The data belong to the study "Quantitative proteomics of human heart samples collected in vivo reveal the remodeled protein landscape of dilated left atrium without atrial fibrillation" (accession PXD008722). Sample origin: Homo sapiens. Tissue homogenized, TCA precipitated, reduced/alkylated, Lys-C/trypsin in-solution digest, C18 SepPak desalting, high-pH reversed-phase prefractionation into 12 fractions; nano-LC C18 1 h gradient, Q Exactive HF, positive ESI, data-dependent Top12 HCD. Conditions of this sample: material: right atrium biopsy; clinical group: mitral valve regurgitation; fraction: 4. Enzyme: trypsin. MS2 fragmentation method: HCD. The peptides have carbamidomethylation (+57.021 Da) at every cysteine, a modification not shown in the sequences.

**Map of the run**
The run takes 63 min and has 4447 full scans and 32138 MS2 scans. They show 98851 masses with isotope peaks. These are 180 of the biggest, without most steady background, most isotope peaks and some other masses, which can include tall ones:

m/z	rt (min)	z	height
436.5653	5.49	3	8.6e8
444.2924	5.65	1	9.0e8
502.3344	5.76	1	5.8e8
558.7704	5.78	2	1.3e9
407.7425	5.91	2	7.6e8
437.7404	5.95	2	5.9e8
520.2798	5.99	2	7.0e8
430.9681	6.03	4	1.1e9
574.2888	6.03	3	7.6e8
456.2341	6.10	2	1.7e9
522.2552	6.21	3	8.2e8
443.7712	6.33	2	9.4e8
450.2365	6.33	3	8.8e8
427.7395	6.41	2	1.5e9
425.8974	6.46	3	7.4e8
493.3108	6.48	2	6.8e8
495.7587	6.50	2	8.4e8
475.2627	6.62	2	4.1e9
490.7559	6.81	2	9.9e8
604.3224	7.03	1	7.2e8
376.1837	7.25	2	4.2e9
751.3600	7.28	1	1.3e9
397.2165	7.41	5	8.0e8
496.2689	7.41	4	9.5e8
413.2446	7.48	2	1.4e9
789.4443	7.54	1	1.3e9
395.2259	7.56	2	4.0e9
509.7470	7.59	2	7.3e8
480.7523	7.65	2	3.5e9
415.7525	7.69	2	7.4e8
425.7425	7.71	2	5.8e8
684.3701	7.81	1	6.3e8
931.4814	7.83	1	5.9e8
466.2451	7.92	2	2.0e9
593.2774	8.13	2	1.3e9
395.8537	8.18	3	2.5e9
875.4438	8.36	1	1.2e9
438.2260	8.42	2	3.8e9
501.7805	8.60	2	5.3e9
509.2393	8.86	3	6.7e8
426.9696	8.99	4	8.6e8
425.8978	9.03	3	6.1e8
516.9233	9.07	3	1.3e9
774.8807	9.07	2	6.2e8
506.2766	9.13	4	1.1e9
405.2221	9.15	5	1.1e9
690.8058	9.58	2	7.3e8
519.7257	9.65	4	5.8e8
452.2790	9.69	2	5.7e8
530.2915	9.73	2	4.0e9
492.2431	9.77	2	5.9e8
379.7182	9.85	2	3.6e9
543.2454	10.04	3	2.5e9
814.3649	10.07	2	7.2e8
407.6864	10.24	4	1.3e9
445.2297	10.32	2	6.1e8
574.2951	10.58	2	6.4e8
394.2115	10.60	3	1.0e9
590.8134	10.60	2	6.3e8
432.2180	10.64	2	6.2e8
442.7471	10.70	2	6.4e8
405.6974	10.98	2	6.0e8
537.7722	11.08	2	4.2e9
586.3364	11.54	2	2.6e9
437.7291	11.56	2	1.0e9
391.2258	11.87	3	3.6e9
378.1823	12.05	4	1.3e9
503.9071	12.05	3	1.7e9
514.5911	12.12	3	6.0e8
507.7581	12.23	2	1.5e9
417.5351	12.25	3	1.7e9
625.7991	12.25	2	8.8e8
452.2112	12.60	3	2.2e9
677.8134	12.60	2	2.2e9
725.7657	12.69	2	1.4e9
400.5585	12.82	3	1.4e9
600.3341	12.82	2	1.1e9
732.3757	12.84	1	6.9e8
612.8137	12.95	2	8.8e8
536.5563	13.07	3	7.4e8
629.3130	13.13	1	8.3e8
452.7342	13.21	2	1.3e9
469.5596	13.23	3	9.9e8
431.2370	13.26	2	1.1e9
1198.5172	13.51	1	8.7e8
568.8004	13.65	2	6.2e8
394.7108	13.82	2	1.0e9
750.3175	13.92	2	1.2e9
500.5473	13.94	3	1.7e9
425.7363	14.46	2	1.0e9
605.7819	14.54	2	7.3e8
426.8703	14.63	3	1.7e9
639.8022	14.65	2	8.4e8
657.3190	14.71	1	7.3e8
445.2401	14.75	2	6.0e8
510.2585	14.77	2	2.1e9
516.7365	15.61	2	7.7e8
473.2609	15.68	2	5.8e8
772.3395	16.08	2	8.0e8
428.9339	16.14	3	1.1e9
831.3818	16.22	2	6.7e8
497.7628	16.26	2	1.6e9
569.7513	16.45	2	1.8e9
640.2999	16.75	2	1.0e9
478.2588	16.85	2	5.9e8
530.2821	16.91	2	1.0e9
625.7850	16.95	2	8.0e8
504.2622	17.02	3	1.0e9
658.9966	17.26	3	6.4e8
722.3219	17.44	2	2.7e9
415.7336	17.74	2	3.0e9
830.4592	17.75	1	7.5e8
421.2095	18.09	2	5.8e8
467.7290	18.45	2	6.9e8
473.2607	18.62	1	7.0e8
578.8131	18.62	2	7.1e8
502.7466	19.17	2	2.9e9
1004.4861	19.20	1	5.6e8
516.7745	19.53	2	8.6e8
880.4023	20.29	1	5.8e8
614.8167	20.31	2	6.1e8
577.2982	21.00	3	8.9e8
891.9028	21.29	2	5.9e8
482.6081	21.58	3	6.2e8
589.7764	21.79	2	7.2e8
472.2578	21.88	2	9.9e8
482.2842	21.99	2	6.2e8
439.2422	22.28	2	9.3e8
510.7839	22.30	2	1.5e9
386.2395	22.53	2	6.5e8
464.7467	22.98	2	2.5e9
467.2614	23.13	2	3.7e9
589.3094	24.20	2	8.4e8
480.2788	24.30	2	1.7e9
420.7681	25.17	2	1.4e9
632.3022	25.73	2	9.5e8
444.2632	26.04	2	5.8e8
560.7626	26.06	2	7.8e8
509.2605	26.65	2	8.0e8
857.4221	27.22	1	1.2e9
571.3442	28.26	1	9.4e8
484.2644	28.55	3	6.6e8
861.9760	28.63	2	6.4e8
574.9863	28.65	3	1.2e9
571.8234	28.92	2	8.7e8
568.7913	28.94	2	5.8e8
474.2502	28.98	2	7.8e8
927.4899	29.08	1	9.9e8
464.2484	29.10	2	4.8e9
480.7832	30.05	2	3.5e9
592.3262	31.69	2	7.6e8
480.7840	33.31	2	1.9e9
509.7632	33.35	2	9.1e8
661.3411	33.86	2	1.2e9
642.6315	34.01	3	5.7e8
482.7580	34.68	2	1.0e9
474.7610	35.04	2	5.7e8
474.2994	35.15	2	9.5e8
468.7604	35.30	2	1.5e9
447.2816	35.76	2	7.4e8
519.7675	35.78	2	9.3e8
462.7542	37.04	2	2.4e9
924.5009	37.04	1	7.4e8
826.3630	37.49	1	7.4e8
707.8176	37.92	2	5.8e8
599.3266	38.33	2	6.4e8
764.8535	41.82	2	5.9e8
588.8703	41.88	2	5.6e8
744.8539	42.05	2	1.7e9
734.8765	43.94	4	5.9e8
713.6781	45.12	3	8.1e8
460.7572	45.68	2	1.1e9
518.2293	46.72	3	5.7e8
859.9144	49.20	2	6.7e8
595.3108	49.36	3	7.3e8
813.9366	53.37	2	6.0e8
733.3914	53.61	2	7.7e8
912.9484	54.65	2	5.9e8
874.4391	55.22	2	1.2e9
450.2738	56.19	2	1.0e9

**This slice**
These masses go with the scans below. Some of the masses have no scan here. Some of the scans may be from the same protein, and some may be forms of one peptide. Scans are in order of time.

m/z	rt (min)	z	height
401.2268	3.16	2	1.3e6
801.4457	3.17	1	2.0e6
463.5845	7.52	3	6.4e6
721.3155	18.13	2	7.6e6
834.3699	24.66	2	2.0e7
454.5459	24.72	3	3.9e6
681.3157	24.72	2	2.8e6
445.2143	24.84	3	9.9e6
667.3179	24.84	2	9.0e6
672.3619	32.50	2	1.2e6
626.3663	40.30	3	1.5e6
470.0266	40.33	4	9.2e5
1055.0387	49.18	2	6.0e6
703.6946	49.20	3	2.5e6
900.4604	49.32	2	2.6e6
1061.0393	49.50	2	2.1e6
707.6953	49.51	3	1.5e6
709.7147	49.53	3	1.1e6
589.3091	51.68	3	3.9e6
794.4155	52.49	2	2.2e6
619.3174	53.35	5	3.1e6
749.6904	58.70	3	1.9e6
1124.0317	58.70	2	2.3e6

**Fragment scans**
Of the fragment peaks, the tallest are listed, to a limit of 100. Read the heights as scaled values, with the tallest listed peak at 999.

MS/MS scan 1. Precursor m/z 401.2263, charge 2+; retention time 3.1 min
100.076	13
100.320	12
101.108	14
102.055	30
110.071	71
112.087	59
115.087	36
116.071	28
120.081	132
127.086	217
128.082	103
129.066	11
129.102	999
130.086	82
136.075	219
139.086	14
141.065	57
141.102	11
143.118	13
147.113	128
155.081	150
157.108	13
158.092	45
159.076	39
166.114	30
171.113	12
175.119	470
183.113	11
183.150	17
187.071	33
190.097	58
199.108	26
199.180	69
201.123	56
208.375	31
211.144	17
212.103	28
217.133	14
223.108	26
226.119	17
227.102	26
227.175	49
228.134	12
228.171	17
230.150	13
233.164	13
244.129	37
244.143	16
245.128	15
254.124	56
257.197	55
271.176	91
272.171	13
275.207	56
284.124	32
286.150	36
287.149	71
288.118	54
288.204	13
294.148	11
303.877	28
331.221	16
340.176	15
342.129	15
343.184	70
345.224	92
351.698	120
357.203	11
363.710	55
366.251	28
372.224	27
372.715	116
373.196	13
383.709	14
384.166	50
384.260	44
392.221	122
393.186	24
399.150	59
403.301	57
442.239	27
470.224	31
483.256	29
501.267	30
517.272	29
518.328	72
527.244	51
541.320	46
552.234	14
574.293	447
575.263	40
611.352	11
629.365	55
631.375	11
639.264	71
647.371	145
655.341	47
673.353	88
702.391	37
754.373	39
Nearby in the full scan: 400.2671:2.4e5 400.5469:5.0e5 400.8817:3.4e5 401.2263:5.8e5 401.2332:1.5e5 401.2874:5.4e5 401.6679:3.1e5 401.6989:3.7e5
Leading candidate: GPEDKKK - secure
Protein: ATP synthase F(1) complex subunit gamma, mitochondrial (ATP5F1C, P36542)
Explained peaks: 101.108 [imm K], 102.055 [imm E], 127.086 [a2], 129.102 [y1-H2O], 130.086 [y1-NH3], 147.113 [y1], 155.081 [b2], 257.197 [y2-H2O], 275.207 [y2], 284.124 [b3], 342.129 [internal PED], 363.710 [y6-H2O²⁺], 372.224 [internal DKK], 372.715 [y6²⁺], 392.221 [parent-H2O²⁺], 399.150 [b4], 403.301 [y3], 470.224 [internal PEDK], 501.267 [internal EDKK], 518.328 [y4], 527.244 [b5], 629.365 [y5-H2O], 647.371 [y5], 655.341 [b6]

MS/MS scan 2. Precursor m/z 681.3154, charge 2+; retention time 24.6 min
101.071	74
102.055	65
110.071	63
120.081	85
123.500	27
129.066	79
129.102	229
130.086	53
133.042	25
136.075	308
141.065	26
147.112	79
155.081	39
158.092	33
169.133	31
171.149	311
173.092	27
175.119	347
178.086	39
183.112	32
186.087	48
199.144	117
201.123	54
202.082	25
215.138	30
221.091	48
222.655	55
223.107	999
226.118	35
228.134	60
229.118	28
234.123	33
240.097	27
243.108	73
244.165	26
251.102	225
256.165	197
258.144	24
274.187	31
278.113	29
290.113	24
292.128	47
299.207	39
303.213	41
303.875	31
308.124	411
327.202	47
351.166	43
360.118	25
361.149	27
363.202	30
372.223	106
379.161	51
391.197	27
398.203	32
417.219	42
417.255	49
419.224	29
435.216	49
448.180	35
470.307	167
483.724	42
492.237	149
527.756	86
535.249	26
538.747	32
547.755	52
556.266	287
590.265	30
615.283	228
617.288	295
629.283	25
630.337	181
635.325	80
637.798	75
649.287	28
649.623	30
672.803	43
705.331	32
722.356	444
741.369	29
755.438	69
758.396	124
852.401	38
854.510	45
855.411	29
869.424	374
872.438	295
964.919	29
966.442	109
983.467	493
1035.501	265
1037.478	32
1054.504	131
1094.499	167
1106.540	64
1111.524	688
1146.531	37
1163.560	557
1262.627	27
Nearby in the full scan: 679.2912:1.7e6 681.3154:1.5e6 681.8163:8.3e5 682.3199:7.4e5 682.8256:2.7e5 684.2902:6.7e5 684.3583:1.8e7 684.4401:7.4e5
Leading candidate: SYGANFSW[+31.9898]NKR - probable
Protein: NADH dehydrogenase [ubiquinone] iron-sulfur protein 4, mitochondrial (NDUFS4, O43181)
Explained peaks: 101.071 [internal GA-CO], 120.081 [imm F], 129.066 [internal GA], 136.075 [imm Y], 158.092 [y1-NH3], 175.119 [y1], 186.087 [internal AN], 221.091 [internal YG], 223.107 [a2], 243.108 [internal GAN], 251.102 [b2], 290.113 [b3-H2O], 292.128 [internal YGA], 303.213 [y2], 308.124 [b3], 351.166 [a4], 361.149 [b4-H2O], 379.161 [b4], 417.255 [y3], 435.216 [y6²⁺], 483.724 [y7-NH3²⁺], 492.237 [y7²⁺], 527.756 [y8²⁺], 547.755 [y9-NH3²⁺], 556.266 [y9²⁺], 629.283 [y10-NH3²⁺], 635.325 [y4], 637.798 [y10²⁺], 672.803 [parent-NH3²⁺], 705.331 [y5-NH3], 722.356 [y5], 852.401 [y6-NH3], 869.424 [y6], 966.442 [y7-NH3], 983.467 [y7], 1037.478 [y8-NH3], 1054.504 [y8], 1094.499 [y9-NH3], 1111.524 [y9]

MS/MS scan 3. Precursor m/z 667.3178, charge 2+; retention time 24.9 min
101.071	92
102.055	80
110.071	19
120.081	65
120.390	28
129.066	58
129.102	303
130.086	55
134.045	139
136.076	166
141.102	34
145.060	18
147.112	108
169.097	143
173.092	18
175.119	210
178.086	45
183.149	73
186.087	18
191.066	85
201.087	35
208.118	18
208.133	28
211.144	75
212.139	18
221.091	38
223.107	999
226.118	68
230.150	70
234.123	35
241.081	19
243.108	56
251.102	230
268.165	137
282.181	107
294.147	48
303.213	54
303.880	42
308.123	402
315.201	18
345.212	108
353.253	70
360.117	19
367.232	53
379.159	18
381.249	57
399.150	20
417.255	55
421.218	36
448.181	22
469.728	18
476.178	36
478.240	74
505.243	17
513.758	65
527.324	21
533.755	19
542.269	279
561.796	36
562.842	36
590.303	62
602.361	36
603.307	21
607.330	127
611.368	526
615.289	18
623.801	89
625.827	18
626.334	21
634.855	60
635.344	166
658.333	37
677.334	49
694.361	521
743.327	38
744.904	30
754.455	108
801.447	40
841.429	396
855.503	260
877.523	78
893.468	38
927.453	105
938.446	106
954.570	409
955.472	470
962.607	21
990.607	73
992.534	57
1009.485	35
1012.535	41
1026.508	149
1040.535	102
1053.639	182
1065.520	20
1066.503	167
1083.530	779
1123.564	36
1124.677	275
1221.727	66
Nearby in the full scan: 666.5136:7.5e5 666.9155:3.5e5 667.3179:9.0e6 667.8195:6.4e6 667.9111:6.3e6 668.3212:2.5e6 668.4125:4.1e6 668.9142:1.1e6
Relative to scan 2, this peptide measures about 28.00 Da lighter. Shared peaks include that scan's b2, b3, b4, y1, y2 and y3. Moved by the same mass, divided by the ion's charge: scan 2's y4 to 607.330, y5 to 694.361, y6 to 841.429, y6²⁺ to 421.218, y7 to 955.472.
Leading candidate: SYGANFSW[+3.9949]NKR - probable
Protein: NADH dehydrogenase [ubiquinone] iron-sulfur protein 4, mitochondrial (NDUFS4, O43181)
Explained peaks: 101.071 [internal GA-CO], 120.081 [imm F], 129.066 [internal GA], 136.076 [imm Y], 175.119 [y1], 186.087 [internal AN], 221.091 [internal YG], 223.107 [a2], 243.108 [internal GAN], 251.102 [b2], 303.213 [y2], 308.123 [b3], 379.159 [b4], 417.255 [y3], 421.218 [y6²⁺], 469.728 [y7-NH3²⁺], 476.178 [b5-NH3], 478.240 [y7²⁺], 505.243 [y8-NH3²⁺], 513.758 [y8²⁺], 533.755 [y9-NH3²⁺], 542.269 [y9²⁺], 590.303 [y4-NH3], 607.330 [y4], 615.289 [y10-NH3²⁺], 623.801 [y10²⁺], 677.334 [y5-NH3], 694.361 [y5], 841.429 [y6], 938.446 [y7-NH3], 955.472 [y7], 1009.485 [y8-NH3], 1026.508 [y8], 1065.520 [y9-H2O], 1066.503 [y9-NH3], 1083.530 [y9]

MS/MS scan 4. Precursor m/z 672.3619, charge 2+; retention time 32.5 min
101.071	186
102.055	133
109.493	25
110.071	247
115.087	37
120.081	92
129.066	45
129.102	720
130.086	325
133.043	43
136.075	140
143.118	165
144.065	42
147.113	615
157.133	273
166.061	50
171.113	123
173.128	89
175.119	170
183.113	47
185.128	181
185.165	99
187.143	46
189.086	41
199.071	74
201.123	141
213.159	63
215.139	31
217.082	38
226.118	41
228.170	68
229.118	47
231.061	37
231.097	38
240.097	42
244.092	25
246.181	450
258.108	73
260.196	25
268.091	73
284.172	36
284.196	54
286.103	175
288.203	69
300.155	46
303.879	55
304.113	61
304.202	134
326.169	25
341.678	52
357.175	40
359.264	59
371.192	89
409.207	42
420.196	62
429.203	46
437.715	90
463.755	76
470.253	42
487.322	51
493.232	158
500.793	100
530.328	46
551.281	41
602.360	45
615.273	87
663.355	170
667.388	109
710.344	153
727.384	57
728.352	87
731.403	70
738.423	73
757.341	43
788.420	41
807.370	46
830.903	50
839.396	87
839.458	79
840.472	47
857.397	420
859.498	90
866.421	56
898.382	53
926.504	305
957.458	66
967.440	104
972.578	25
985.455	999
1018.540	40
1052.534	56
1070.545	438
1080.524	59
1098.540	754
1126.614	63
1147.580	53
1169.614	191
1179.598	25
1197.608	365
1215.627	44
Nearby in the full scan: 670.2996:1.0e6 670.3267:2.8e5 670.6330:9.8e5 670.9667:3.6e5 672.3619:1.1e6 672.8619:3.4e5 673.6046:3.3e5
Leading candidate: EVDRDIEQIVK - secure
Protein: LysM and putative peptidoglycan-binding domain-containing protein 3 (LYSMD3, Q7Z3D4)
Explained peaks: 101.071 [imm Q], 102.055 [a1], 129.102 [y1-H2O], 130.086 [y1-NH3], 147.113 [y1], 185.165 [internal IV-CO], 201.123 [a2], 213.159 [internal IV], 228.170 [y2-H2O], 229.118 [b2], 240.097 [internal EQ-H2O], 246.181 [y2], 258.108 [internal EQ], 359.264 [y3], 420.196 [b7-H2O²⁺], 429.203 [b7²⁺], 487.322 [y4], 493.232 [b8²⁺], 500.793 [y8²⁺], 615.273 [b5], 663.355 [parent-H2O²⁺], 710.344 [b6-H2O], 728.352 [b6], 857.397 [b7], 957.458 [a8], 967.440 [b8-H2O], 985.455 [b8], 1070.545 [a9], 1080.524 [b9-H2O], 1098.540 [b9], 1169.614 [a10], 1179.598 [b10-H2O], 1197.608 [b10]
Probable second peptide in the scan: AVEALKEAGSIVR, charge 2, m/z 671.89; its peaks: 171.113 [b2], 175.119 [y1], 300.155 [b3], 371.192 [b4], 602.360 [y6], 731.403 [y7], 859.498 [y8], 972.578 [y9]

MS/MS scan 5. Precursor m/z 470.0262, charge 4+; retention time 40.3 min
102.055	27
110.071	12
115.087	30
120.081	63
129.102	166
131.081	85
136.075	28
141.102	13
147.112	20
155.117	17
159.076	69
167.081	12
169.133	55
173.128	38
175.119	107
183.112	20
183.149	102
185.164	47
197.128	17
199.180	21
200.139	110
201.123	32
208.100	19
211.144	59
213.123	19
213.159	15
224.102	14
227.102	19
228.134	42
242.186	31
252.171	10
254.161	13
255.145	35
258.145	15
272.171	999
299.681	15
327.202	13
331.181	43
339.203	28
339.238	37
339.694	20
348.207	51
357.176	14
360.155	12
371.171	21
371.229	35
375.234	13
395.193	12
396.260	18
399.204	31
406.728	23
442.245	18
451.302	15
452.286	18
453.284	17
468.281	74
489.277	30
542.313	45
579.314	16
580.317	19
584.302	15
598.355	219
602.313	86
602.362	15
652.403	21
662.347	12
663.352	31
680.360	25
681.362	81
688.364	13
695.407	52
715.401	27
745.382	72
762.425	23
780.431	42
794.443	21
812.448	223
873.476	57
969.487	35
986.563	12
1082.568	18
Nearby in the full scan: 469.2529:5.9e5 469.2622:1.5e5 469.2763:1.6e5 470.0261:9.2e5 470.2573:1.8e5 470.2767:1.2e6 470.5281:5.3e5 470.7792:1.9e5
Leading candidate: NIKLEPVPLKGTSLDPR - secure
Protein: Protein flightless-1 homolog (FLII, Q13045)
Explained peaks: 102.055 [imm E], 131.081 [internal GT-CO], 159.076 [internal GT], 169.133 [internal PV-CO], 173.128 [internal SL-CO], 175.119 [y1], 183.112 [internal SL-H2O], 183.149 [internal PL-CO], 197.128 [internal PV], 200.139 [a2], 201.123 [internal SL], 211.144 [internal PL], 227.102 [internal EP], 228.134 [b2], 242.186 [internal IK], 254.161 [y2-H2O], 255.145 [y2-NH3], 272.171 [y2], 299.681 [b5²⁺], 339.203 [b3-NH3], 339.238 [internal PLK], 339.694 [b6-NH3²⁺], 348.207 [b6²⁺], 371.229 [internal KLE], 396.260 [internal PLKG], 451.302 [b4-H2O], 452.286 [b4-NH3], 468.281 [internal KLEP], 542.313 [y10²⁺], 598.355 [b5], 688.364 [y6], 695.407 [b6], 745.382 [y7], 873.476 [y8], 986.563 [y9]

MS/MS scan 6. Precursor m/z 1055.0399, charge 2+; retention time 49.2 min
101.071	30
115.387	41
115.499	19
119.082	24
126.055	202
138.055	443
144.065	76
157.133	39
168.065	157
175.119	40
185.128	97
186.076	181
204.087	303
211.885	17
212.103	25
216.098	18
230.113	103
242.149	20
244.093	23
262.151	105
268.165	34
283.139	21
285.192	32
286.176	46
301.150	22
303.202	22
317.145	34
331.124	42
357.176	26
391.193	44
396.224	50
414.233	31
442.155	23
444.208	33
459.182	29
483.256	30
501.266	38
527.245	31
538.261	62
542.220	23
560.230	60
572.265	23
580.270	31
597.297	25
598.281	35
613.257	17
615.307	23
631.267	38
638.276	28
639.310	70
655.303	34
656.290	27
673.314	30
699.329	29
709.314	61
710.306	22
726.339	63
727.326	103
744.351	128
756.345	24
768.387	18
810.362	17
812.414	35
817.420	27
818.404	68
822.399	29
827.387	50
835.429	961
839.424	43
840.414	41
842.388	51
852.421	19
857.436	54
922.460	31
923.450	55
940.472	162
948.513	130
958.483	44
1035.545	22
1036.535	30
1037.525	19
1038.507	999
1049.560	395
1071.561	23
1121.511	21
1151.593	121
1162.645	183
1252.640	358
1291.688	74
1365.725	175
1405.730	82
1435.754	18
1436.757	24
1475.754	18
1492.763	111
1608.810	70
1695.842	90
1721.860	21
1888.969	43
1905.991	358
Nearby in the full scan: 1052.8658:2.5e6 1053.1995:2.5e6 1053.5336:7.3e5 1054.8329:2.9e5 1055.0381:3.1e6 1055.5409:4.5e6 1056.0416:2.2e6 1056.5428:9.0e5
Leading candidate: LATQSNEITIPVTFESR + O-linked sugar of composition HexNAc1 (+203.079 Da) (site open) - probable
Protein: Heat shock protein beta-1 (HSPB1, P04792)
Explained peaks: 101.071 [imm Q], 138.055 [HexNAc fragment], 144.065 [HexNAc fragment], 157.133 [a2], 168.065 [HexNAc-2H2O], 175.119 [y1], 185.128 [b2], 186.076 [HexNAc-H2O], 204.087 [HexNAc], 212.103 [internal TQ-H2O], 216.098 [internal QS], 230.113 [internal TQ], 244.093 [internal NE], 262.151 [y2], 268.165 [b3-H2O], 283.139 [internal ATQ-H2O], 286.176 [b3], 301.150 [internal ATQ], 317.145 [internal TQS], 331.124 [internal SNE], 357.176 [internal NEI], 391.193 [y3], 396.224 [b4-H2O], 414.233 [b4], 444.208 [internal SNEI], 459.182 [internal QSNE], 483.256 [b5-H2O], 501.266 [b5], 538.261 [y4], 597.297 [b6-H2O], 598.281 [b6-NH3], 615.307 [b6], 639.310 [y5], 726.339 [b7-H2O], 727.326 [b7-NH3], 744.351 [b7], 817.420 [y7-H2O], 818.404 [y7-NH3], 835.429 [y7], 839.424 [b8-H2O], 840.414 [b8-NH3], 857.436 [b8], 940.472 [b9-H2O], 948.513 [y8], 958.483 [b9], 1049.560 [y9], 1071.561 [b10], 1151.593 [b11-NH3], 1162.645 [y10], 1291.688 [y11], 1405.730 [y12], 1492.763 [y13], 1721.860 [y15], 1905.991 [Y0]

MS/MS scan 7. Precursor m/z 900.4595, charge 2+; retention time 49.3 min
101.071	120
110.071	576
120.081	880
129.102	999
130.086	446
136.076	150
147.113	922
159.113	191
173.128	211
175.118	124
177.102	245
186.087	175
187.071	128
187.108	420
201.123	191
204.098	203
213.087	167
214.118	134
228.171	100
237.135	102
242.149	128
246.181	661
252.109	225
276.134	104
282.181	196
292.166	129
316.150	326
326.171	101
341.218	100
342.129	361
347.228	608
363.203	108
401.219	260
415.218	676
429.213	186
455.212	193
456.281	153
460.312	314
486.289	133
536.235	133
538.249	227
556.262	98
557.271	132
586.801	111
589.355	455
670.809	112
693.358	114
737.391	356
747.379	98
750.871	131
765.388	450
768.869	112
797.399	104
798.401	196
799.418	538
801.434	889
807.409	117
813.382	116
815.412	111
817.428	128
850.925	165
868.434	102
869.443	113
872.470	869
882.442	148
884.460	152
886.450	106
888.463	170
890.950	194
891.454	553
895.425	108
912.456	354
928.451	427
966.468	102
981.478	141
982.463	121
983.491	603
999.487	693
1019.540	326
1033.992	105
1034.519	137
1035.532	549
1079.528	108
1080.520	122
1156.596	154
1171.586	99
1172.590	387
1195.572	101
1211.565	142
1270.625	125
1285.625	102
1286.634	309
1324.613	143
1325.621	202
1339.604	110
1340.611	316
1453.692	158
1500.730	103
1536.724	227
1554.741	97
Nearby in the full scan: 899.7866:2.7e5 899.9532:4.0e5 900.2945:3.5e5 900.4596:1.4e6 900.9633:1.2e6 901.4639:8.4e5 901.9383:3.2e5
Leading candidate: VSLDVNHFAP[+15.9949]DELTVK - uncertain
Protein: Heat shock protein beta-1 (HSPB1, P04792), if the peptide is right
Explained peaks: 110.071 [imm H], 120.081 [imm F], 129.102 [y1-H2O], 130.086 [y1-NH3], 147.113 [y1], 159.113 [a2], 173.128 [internal SL-CO], 187.108 [b2], 201.123 [internal SL], 214.118 [internal VN], 228.171 [y2-H2O], 246.181 [y2], 252.109 [internal NH], 282.181 [b3-H2O], 316.150 [internal SLD], 347.228 [y3], 415.218 [b4], 460.312 [y4], 586.801 [y10²⁺], 589.355 [y5], 670.809 [b12²⁺], 693.358 [y12²⁺], 737.391 [a7], 747.379 [b7-H2O], 750.871 [y13²⁺], 765.388 [b7], 768.869 [b14-H2O²⁺], 798.401 [y14-H2O²⁺], 799.418 [y7-H2O], 807.409 [y14²⁺], 817.428 [y7], 850.925 [y15²⁺], 884.460 [a8], 888.463 [y8], 891.454 [parent-H2O²⁺], 895.425 [b8-NH3], 912.456 [b8], 966.468 [b9-NH3], 983.491 [b9], 1035.532 [y9], 1172.590 [y10], 1211.565 [b11], 1286.634 [y11], 1340.611 [b12], 1453.692 [b13], 1500.730 [y13], 1536.724 [b14-H2O], 1554.741 [b14]

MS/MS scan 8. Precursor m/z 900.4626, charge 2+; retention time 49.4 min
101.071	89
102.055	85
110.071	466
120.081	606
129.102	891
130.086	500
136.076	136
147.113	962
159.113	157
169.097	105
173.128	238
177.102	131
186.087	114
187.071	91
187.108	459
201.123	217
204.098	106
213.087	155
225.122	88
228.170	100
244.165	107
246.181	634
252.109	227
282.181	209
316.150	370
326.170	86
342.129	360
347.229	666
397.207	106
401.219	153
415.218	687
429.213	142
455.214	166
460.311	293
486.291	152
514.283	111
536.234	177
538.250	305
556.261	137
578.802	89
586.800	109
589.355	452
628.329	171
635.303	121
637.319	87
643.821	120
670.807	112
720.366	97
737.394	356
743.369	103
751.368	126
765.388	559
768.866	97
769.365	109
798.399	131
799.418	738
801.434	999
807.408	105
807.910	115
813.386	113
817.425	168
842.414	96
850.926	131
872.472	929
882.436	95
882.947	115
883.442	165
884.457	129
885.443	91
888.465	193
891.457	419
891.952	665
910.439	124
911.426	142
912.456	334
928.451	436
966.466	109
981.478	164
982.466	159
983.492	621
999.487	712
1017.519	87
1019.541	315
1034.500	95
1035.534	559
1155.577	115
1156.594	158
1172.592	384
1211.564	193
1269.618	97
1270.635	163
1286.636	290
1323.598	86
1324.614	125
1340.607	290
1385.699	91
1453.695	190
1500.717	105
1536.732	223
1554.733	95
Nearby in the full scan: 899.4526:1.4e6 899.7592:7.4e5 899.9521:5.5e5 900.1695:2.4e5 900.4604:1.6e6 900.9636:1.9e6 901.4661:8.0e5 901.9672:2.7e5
Leading candidate: not identified

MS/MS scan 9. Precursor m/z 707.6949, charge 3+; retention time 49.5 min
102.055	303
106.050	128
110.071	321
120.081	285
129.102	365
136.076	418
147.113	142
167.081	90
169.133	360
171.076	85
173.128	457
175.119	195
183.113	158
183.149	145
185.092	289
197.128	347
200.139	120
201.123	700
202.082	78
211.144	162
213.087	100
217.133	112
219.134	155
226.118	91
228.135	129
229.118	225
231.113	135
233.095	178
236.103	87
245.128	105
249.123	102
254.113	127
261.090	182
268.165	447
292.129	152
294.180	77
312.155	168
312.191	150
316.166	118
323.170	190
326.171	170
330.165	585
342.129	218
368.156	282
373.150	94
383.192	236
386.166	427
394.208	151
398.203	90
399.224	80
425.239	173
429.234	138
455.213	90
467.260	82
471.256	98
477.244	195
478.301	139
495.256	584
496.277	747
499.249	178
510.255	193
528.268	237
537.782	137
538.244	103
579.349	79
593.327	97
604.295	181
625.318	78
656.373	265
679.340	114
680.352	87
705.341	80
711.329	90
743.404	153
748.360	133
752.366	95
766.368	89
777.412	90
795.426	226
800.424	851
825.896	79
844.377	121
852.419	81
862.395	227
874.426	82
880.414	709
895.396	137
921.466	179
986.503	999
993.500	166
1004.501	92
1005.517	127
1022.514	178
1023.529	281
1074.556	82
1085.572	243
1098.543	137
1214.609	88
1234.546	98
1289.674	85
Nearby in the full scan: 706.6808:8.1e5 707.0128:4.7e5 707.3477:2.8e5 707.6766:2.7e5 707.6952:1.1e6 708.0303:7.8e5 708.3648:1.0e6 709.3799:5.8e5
Leading candidate: LDPVAPITSEPPQATPSSNIS - secure
Protein: Transmembrane protein 143 (TMEM143, Q96AN5)
Explained peaks: 102.055 [imm E], 106.050 [y1], 201.123 [a2], 219.134 [y2], 229.118 [b2], 326.171 [b3], 425.239 [b4], 496.277 [b5], 593.327 [b6], 604.295 [y6], 705.341 [y7], 1005.517 [b10-H2O], 1023.529 [b10], 1098.543 [y11]

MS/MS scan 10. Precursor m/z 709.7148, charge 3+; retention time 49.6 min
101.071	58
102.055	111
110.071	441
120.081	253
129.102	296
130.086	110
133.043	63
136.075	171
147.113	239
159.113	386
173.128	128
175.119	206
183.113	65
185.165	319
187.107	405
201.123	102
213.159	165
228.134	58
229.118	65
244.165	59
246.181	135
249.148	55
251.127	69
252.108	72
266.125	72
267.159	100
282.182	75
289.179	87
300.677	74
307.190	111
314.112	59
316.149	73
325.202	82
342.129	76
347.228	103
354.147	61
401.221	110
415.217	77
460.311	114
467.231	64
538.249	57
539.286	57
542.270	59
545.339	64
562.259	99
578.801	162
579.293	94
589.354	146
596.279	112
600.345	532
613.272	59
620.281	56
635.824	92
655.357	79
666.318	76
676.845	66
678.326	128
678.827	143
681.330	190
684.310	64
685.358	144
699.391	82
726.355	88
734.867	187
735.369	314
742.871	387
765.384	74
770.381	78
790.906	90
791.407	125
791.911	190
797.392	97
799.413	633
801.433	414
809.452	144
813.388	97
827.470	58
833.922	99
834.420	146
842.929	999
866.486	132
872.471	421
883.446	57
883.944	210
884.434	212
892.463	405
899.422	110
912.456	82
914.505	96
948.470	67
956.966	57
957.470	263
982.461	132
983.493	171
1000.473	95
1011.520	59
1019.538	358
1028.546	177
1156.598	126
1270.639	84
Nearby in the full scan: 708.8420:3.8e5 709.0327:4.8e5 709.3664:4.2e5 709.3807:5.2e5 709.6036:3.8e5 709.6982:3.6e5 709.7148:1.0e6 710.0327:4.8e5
Leading candidate: WRVSLDVNHFAPDELTVK isolated at M+1 - probable
Protein: Heat shock protein beta-1 (HSPB1, P04792)
Explained peaks: 102.055 [imm E], 110.071 [imm H], 120.081 [imm F], 129.102 [y1-H2O], 130.086 [y1-NH3], 147.113 [y1], 159.113 [internal VS-CO], 173.128 [internal SL-CO], 183.113 [internal SL-H2O], 187.107 [internal VS], 201.123 [internal SL], 229.118 [internal LD], 246.181 [y2], 252.108 [internal NH], 316.149 [internal SLD], 342.129 [internal PDE], 347.228 [y3], 401.221 [y7²⁺], 415.217 [internal VSLD], 460.311 [y4], 578.801 [y10²⁺], 589.354 [y5], 635.824 [y11²⁺], 676.845 [y12-NH3²⁺], 685.358 [y12²⁺], 742.871 [y13²⁺], 790.906 [y14-NH3²⁺], 791.407 [y14-NH3²⁺ iso1], 791.911 [y14-NH3²⁺ iso2], 799.413 [y14²⁺], 801.433 [y7], 833.922 [y15-H2O²⁺], 834.420 [y15-NH3²⁺], 842.929 [y15²⁺], 872.471 [y8], 883.944 [y16-NH3²⁺], 892.463 [y16²⁺], 1019.538 [y9], 1156.598 [y10], 1270.639 [y11]

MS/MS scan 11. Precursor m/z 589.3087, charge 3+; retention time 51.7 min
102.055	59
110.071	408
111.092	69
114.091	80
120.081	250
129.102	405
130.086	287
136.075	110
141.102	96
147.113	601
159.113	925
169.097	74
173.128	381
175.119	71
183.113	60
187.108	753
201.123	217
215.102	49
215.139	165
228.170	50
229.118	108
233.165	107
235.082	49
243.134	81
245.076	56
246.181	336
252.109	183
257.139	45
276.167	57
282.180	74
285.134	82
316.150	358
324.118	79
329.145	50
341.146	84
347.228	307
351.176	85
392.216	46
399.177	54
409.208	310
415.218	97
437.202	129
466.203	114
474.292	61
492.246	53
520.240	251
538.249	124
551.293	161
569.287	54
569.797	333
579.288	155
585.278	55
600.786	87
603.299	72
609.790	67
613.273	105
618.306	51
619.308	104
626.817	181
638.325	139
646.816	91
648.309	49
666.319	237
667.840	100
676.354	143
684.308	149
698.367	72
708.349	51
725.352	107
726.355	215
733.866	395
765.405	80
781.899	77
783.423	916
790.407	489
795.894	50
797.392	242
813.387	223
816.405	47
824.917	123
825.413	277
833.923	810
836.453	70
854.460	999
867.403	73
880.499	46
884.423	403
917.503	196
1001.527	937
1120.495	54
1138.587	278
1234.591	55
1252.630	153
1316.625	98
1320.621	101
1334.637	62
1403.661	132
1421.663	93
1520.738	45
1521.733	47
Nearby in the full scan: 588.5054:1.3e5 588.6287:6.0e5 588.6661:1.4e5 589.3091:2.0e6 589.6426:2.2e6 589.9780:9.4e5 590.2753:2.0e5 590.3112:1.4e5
Leading candidate: VSLDVNHFAPD[-18.0106]ELTVK - favoured; else VSLDVNHFAPDE[-18.0106]LTVK - outside chance
Protein: Heat shock protein beta-1 (HSPB1, P04792)
Explained peaks for the first candidate: 102.055 [imm E], 110.071 [imm H], 120.081 [imm F], 129.102 [y1-H2O], 130.086 [y1-NH3], 147.113 [y1], 159.113 [a2], 169.097 [b2-H2O], 173.128 [internal SL-CO], 183.113 [internal SL-H2O], 187.108 [b2], 201.123 [internal SL], 215.102 [internal DV], 215.139 [internal LT], 228.170 [y2-H2O], 229.118 [internal LD], 243.134 [internal EL], 246.181 [y2], 252.109 [internal NH], 257.139 [internal HF-CO], 282.180 [b3-H2O], 285.134 [internal HF], 316.150 [internal SLD], 324.118 [internal PD[-18.0106]E], 329.145 [internal DVN], 347.228 [y3], 351.176 [internal VNH], 392.216 [y7²⁺], 399.177 [internal NHF], 415.218 [b4], 437.202 [internal PD[-18.0106]EL], 466.203 [internal DVNH], 492.246 [b9²⁺], 538.249 [internal PD[-18.0106]ELT], 569.797 [y10²⁺], 618.306 [y11-NH3²⁺], 626.817 [y11²⁺], 667.840 [y12-NH3²⁺], 676.354 [y12²⁺], 725.352 [y13-NH3²⁺], 733.866 [y13²⁺], 781.899 [y14-NH3²⁺], 783.423 [y7], 790.407 [y14²⁺], 824.917 [y15-H2O²⁺], 825.413 [y15-NH3²⁺], 833.923 [y15²⁺], 836.453 [y8-H2O], 854.460 [y8], 1001.527 [y9], 1138.587 [y10], 1252.630 [y11], 1520.738 [b14], 1521.733 [b14 iso1]

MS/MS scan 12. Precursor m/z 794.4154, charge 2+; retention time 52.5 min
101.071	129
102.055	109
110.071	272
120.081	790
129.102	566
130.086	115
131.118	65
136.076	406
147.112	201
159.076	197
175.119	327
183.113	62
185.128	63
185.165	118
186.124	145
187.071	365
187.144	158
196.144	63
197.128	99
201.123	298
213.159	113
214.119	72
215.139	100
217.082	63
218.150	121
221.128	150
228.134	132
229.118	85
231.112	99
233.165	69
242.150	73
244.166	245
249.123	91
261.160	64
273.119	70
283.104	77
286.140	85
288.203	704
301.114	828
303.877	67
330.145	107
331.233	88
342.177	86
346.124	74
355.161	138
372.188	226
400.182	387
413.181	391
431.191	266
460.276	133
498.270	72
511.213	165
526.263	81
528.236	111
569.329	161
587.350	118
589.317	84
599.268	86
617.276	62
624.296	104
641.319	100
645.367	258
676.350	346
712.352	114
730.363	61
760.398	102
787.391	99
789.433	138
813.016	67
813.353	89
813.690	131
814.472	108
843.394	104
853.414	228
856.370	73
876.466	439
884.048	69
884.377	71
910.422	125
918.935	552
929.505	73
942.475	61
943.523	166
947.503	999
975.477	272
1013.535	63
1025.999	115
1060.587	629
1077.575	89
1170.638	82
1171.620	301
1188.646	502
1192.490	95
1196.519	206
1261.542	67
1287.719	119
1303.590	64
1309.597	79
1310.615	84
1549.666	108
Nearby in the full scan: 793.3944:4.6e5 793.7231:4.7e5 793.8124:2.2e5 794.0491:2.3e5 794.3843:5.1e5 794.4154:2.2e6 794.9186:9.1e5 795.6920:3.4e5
Leading candidate: DANVQIASISEELAK - secure
Protein: Trafficking kinesin-binding protein 1 (TRAK1, Q9UPV9)
Explained peaks: 101.071 [imm Q], 102.055 [imm E], 129.102 [y1-H2O], 130.086 [y1-NH3], 147.112 [y1], 159.076 [a2], 187.071 [b2], 201.123 [y2-NH3], 218.150 [y2], 273.119 [a3], 283.104 [b3-H2O], 301.114 [b3], 331.233 [y3], 342.177 [internal NVQ], 346.124 [internal SEE], 372.188 [a4], 400.182 [b4], 460.276 [y4], 511.213 [b5-NH3], 528.236 [b5], 589.317 [y5], 624.296 [b6-NH3], 641.319 [b6], 676.350 [y6], 789.433 [y7], 876.466 [y8], 947.503 [y9], 1060.587 [y10], 1170.638 [y11-H2O], 1171.620 [y11-NH3], 1188.646 [y11], 1287.719 [y12]

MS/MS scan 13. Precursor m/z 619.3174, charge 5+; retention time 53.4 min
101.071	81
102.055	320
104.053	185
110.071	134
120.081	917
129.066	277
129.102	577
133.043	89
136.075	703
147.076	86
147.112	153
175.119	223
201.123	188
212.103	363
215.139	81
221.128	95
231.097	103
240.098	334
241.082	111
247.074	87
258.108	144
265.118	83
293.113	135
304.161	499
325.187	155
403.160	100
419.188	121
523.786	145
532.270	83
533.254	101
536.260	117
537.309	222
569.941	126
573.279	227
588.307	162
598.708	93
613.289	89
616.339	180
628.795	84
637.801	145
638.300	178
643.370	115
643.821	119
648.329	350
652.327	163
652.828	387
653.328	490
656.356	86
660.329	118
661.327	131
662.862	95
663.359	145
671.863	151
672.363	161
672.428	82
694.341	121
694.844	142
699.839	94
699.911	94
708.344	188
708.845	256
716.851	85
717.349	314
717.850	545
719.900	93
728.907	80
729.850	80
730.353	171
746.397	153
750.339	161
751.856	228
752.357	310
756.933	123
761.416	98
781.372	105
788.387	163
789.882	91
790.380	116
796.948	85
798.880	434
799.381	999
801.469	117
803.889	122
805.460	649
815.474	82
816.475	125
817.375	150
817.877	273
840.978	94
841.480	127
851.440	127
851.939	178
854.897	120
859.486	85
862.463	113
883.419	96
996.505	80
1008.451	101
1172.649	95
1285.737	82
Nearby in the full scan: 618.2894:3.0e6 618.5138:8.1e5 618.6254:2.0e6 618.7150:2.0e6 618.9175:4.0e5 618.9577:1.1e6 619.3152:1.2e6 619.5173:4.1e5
Leading candidate: YGKDATNVGDEGGFAPNILENKEGLELLK isolated at M+1 - probable
Protein: Alpha-enolase (ENO1, P06733)
Explained peaks: 102.055 [imm E], 120.081 [imm F], 129.102 [y1-H2O], 136.075 [imm Y], 147.112 [y1], 537.309 [y14³⁺], 643.370 [y11²⁺], 672.428 [y6], 699.911 [y12²⁺], 750.339 [b7], 756.933 [y13²⁺], 796.948 [y14-NH3²⁺], 801.469 [y7], 805.460 [y14²⁺], 840.978 [y15²⁺], 841.480 [y15²⁺ iso1], 1172.649 [y10], 1285.737 [y11]

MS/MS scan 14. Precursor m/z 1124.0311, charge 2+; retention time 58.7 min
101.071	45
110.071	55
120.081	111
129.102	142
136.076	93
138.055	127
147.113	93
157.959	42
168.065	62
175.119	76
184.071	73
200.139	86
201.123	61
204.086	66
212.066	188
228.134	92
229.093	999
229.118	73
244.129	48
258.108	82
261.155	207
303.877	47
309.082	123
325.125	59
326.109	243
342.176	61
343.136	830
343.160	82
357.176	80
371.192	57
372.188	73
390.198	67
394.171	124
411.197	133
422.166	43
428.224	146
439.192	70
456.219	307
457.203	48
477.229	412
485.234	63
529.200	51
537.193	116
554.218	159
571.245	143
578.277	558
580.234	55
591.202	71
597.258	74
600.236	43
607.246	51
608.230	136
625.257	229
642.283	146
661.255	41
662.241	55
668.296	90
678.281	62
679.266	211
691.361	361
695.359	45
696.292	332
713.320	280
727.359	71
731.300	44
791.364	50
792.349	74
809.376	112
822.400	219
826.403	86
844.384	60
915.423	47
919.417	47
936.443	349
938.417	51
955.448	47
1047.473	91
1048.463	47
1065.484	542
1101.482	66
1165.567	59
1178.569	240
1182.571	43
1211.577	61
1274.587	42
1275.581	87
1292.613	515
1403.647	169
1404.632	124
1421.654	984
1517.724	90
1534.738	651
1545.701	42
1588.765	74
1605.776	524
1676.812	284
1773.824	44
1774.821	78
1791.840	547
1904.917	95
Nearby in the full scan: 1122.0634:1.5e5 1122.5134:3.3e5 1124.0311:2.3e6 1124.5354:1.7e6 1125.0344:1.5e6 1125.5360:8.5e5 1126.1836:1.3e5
Leading candidate: NNNIDAAIENIENMLTSENK - secure
Protein: Leucine-rich PPR motif-containing protein, mitochondrial (LRPPRC, P42704)
Explained peaks: 129.102 [y1-H2O], 147.113 [y1], 200.139 [internal NI-CO], 201.123 [internal ID-CO], 212.066 [b2-NH3], 228.134 [internal NI], 229.093 [b2], 229.118 [internal ID], 244.129 [y2-NH3], 258.108 [internal DAA], 261.155 [y2], 325.125 [b3-H2O], 326.109 [b3-NH3], 342.176 [internal NNI], 343.136 [b3], 343.160 [internal NID], 357.176 [internal IEN], 371.192 [internal IDAA], 372.188 [y3-H2O], 390.198 [y3], 428.224 [a4], 439.192 [b4-NH3], 456.219 [b4], 457.203 [internal NNID], 477.229 [y4], 554.218 [b5-NH3], 571.245 [b5], 578.277 [y5], 625.257 [b6-NH3], 642.283 [b6], 691.361 [y6], 696.292 [b7-NH3], 713.320 [b7], 809.376 [b8-NH3], 822.400 [y7], 826.403 [b8], 919.417 [y8-NH3], 936.443 [y8], 938.417 [b9-NH3], 955.448 [b9], 1047.473 [y9-H2O], 1048.463 [y9-NH3], 1065.484 [y9], 1178.569 [y10], 1182.571 [b11], 1275.581 [y11-NH3], 1292.613 [y11], 1403.647 [y12-H2O], 1404.632 [y12-NH3], 1421.654 [y12], 1517.724 [y13-NH3], 1534.738 [y13], 1605.776 [y14], 1676.812 [y15], 1773.824 [y16-H2O], 1774.821 [y16-NH3], 1791.840 [y16], 1904.917 [y17]

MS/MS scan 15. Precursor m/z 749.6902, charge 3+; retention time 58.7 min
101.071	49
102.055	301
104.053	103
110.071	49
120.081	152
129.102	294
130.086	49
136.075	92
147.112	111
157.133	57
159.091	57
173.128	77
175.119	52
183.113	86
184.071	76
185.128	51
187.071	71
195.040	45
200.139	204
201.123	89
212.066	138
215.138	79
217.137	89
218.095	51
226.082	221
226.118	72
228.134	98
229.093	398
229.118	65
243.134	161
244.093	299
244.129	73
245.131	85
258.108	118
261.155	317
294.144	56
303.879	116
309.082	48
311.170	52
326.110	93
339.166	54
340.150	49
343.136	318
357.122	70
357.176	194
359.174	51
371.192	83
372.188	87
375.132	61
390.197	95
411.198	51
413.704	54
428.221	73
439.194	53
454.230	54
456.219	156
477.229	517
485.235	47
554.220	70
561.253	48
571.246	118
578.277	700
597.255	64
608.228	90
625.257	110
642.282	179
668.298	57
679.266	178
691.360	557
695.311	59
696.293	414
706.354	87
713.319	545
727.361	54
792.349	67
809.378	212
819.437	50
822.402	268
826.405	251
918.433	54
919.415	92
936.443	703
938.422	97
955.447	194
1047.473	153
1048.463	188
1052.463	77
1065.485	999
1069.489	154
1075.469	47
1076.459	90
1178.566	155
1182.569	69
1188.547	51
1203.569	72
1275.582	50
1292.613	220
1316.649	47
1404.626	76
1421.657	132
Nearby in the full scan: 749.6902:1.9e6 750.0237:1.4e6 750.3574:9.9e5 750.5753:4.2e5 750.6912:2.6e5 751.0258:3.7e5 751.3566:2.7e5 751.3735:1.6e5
The same neutral mass as scan 14, in a different charge state and at about the same time. The peaks in common include that scan's y5, y6, y7, y8, y9, y10, y11 and y12.
Leading candidate: NNNIDAAIENIENMLTSENK - secure
Protein: Leucine-rich PPR motif-containing protein, mitochondrial (LRPPRC, P42704)
Explained peaks: 102.055 [imm E], 104.053 [imm M], 129.102 [y1-H2O], 130.086 [y1-NH3], 147.112 [y1], 157.133 [internal AI-CO], 185.128 [internal AI], 187.071 [internal DA], 200.139 [internal NI-CO], 201.123 [internal ID-CO], 212.066 [b2-NH3], 215.138 [internal LT], 217.137 [internal ML-CO], 226.082 [internal EN-H2O], 228.134 [internal NI], 229.093 [b2], 229.118 [internal ID], 243.134 [internal IE], 244.093 [internal EN], 244.129 [y2-NH3], 245.131 [internal ML], 258.108 [internal DAA], 261.155 [y2], 326.110 [b3-NH3], 339.166 [internal IEN-H2O], 343.136 [b3], 357.122 [internal ENM-H2O], 357.176 [internal IEN], 359.174 [internal NML], 371.192 [internal IDAA], 372.188 [y3-H2O], 375.132 [internal ENM], 390.197 [y3], 428.221 [a4], 439.194 [b4-NH3], 456.219 [b4], 477.229 [y4], 554.220 [b5-NH3], 561.253 [y5-NH3], 571.246 [b5], 578.277 [y5], 625.257 [b6-NH3], 642.282 [b6], 691.360 [y6], 695.311 [b7-H2O], 696.293 [b7-NH3], 713.319 [b7], 809.378 [b8-NH3], 822.402 [y7], 826.405 [b8], 918.433 [y8-H2O], 919.415 [y8-NH3], 936.443 [y8], 938.422 [b9-NH3], 955.447 [b9], 1047.473 [y9-H2O], 1048.463 [y9-NH3], 1052.463 [b10-NH3], 1065.485 [y9], 1069.489 [b10], 1178.566 [y10], 1182.569 [b11], 1275.582 [y11-NH3], 1292.613 [y11], 1404.626 [y12-NH3], 1421.657 [y12]

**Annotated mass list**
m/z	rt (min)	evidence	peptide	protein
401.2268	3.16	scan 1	GPEDKKK	ATP5F1C
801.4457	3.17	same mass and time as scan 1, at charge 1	GPEDKKK	ATP5F1C
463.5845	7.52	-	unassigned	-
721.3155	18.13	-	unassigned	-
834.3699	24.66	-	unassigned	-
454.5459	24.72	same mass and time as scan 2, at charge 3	SYGANFSW[+31.9898]NKR	NDUFS4
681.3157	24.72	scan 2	SYGANFSW[+31.9898]NKR	NDUFS4
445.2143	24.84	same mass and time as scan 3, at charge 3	SYGANFSW[+3.9949]NKR	NDUFS4
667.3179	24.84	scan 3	SYGANFSW[+3.9949]NKR	NDUFS4
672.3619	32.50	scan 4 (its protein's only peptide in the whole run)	EVDRDIEQIVK	LYSMD3 (rests on one peptide)
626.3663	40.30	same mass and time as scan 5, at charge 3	NIKLEPVPLKGTSLDPR	FLII
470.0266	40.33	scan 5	NIKLEPVPLKGTSLDPR	FLII
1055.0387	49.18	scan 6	LATQSNEITIPVTFESR with O-linked sugar of composition HexNAc1 (+203.079 Da) (unlocalised)	HSPB1
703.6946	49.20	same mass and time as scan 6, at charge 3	LATQSNEITIPVTFESR, carrying O-linked sugar of composition HexNAc1 (+203.079 Da) at an undetermined site	HSPB1
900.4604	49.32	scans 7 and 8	VSLDVNHFAP[+15.9949]DELTVK (uncertain)	HSPB1, if the peptide is right
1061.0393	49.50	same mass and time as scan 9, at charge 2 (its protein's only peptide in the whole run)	LDPVAPITSEPPQATPSSNIS	TMEM143 (rests on one peptide)
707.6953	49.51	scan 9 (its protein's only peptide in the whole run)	LDPVAPITSEPPQATPSSNIS	TMEM143 (rests on one peptide)
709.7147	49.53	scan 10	WRVSLDVNHFAPDELTVK isolated at M+1	HSPB1
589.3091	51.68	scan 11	VSLDVNHFAPD[-18.0106]ELTVK (site uncertain)	HSPB1
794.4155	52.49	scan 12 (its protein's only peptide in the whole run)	DANVQIASISEELAK	TRAK1 (rests on one peptide)
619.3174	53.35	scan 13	YGKDATNVGDEGGFAPNILENKEGLELLK isolated at M+1	ENO1
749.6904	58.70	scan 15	NNNIDAAIENIENMLTSENK	LRPPRC
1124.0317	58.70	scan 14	NNNIDAAIENIENMLTSENK	LRPPRC

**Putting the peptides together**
- Scans 6, 10 and 11: 3 peptides of Heat shock protein beta-1 (HSPB1, P04792). These scans cover residues 95-112 and 172-188 of its 205 residues. Scan 7 may belong here too.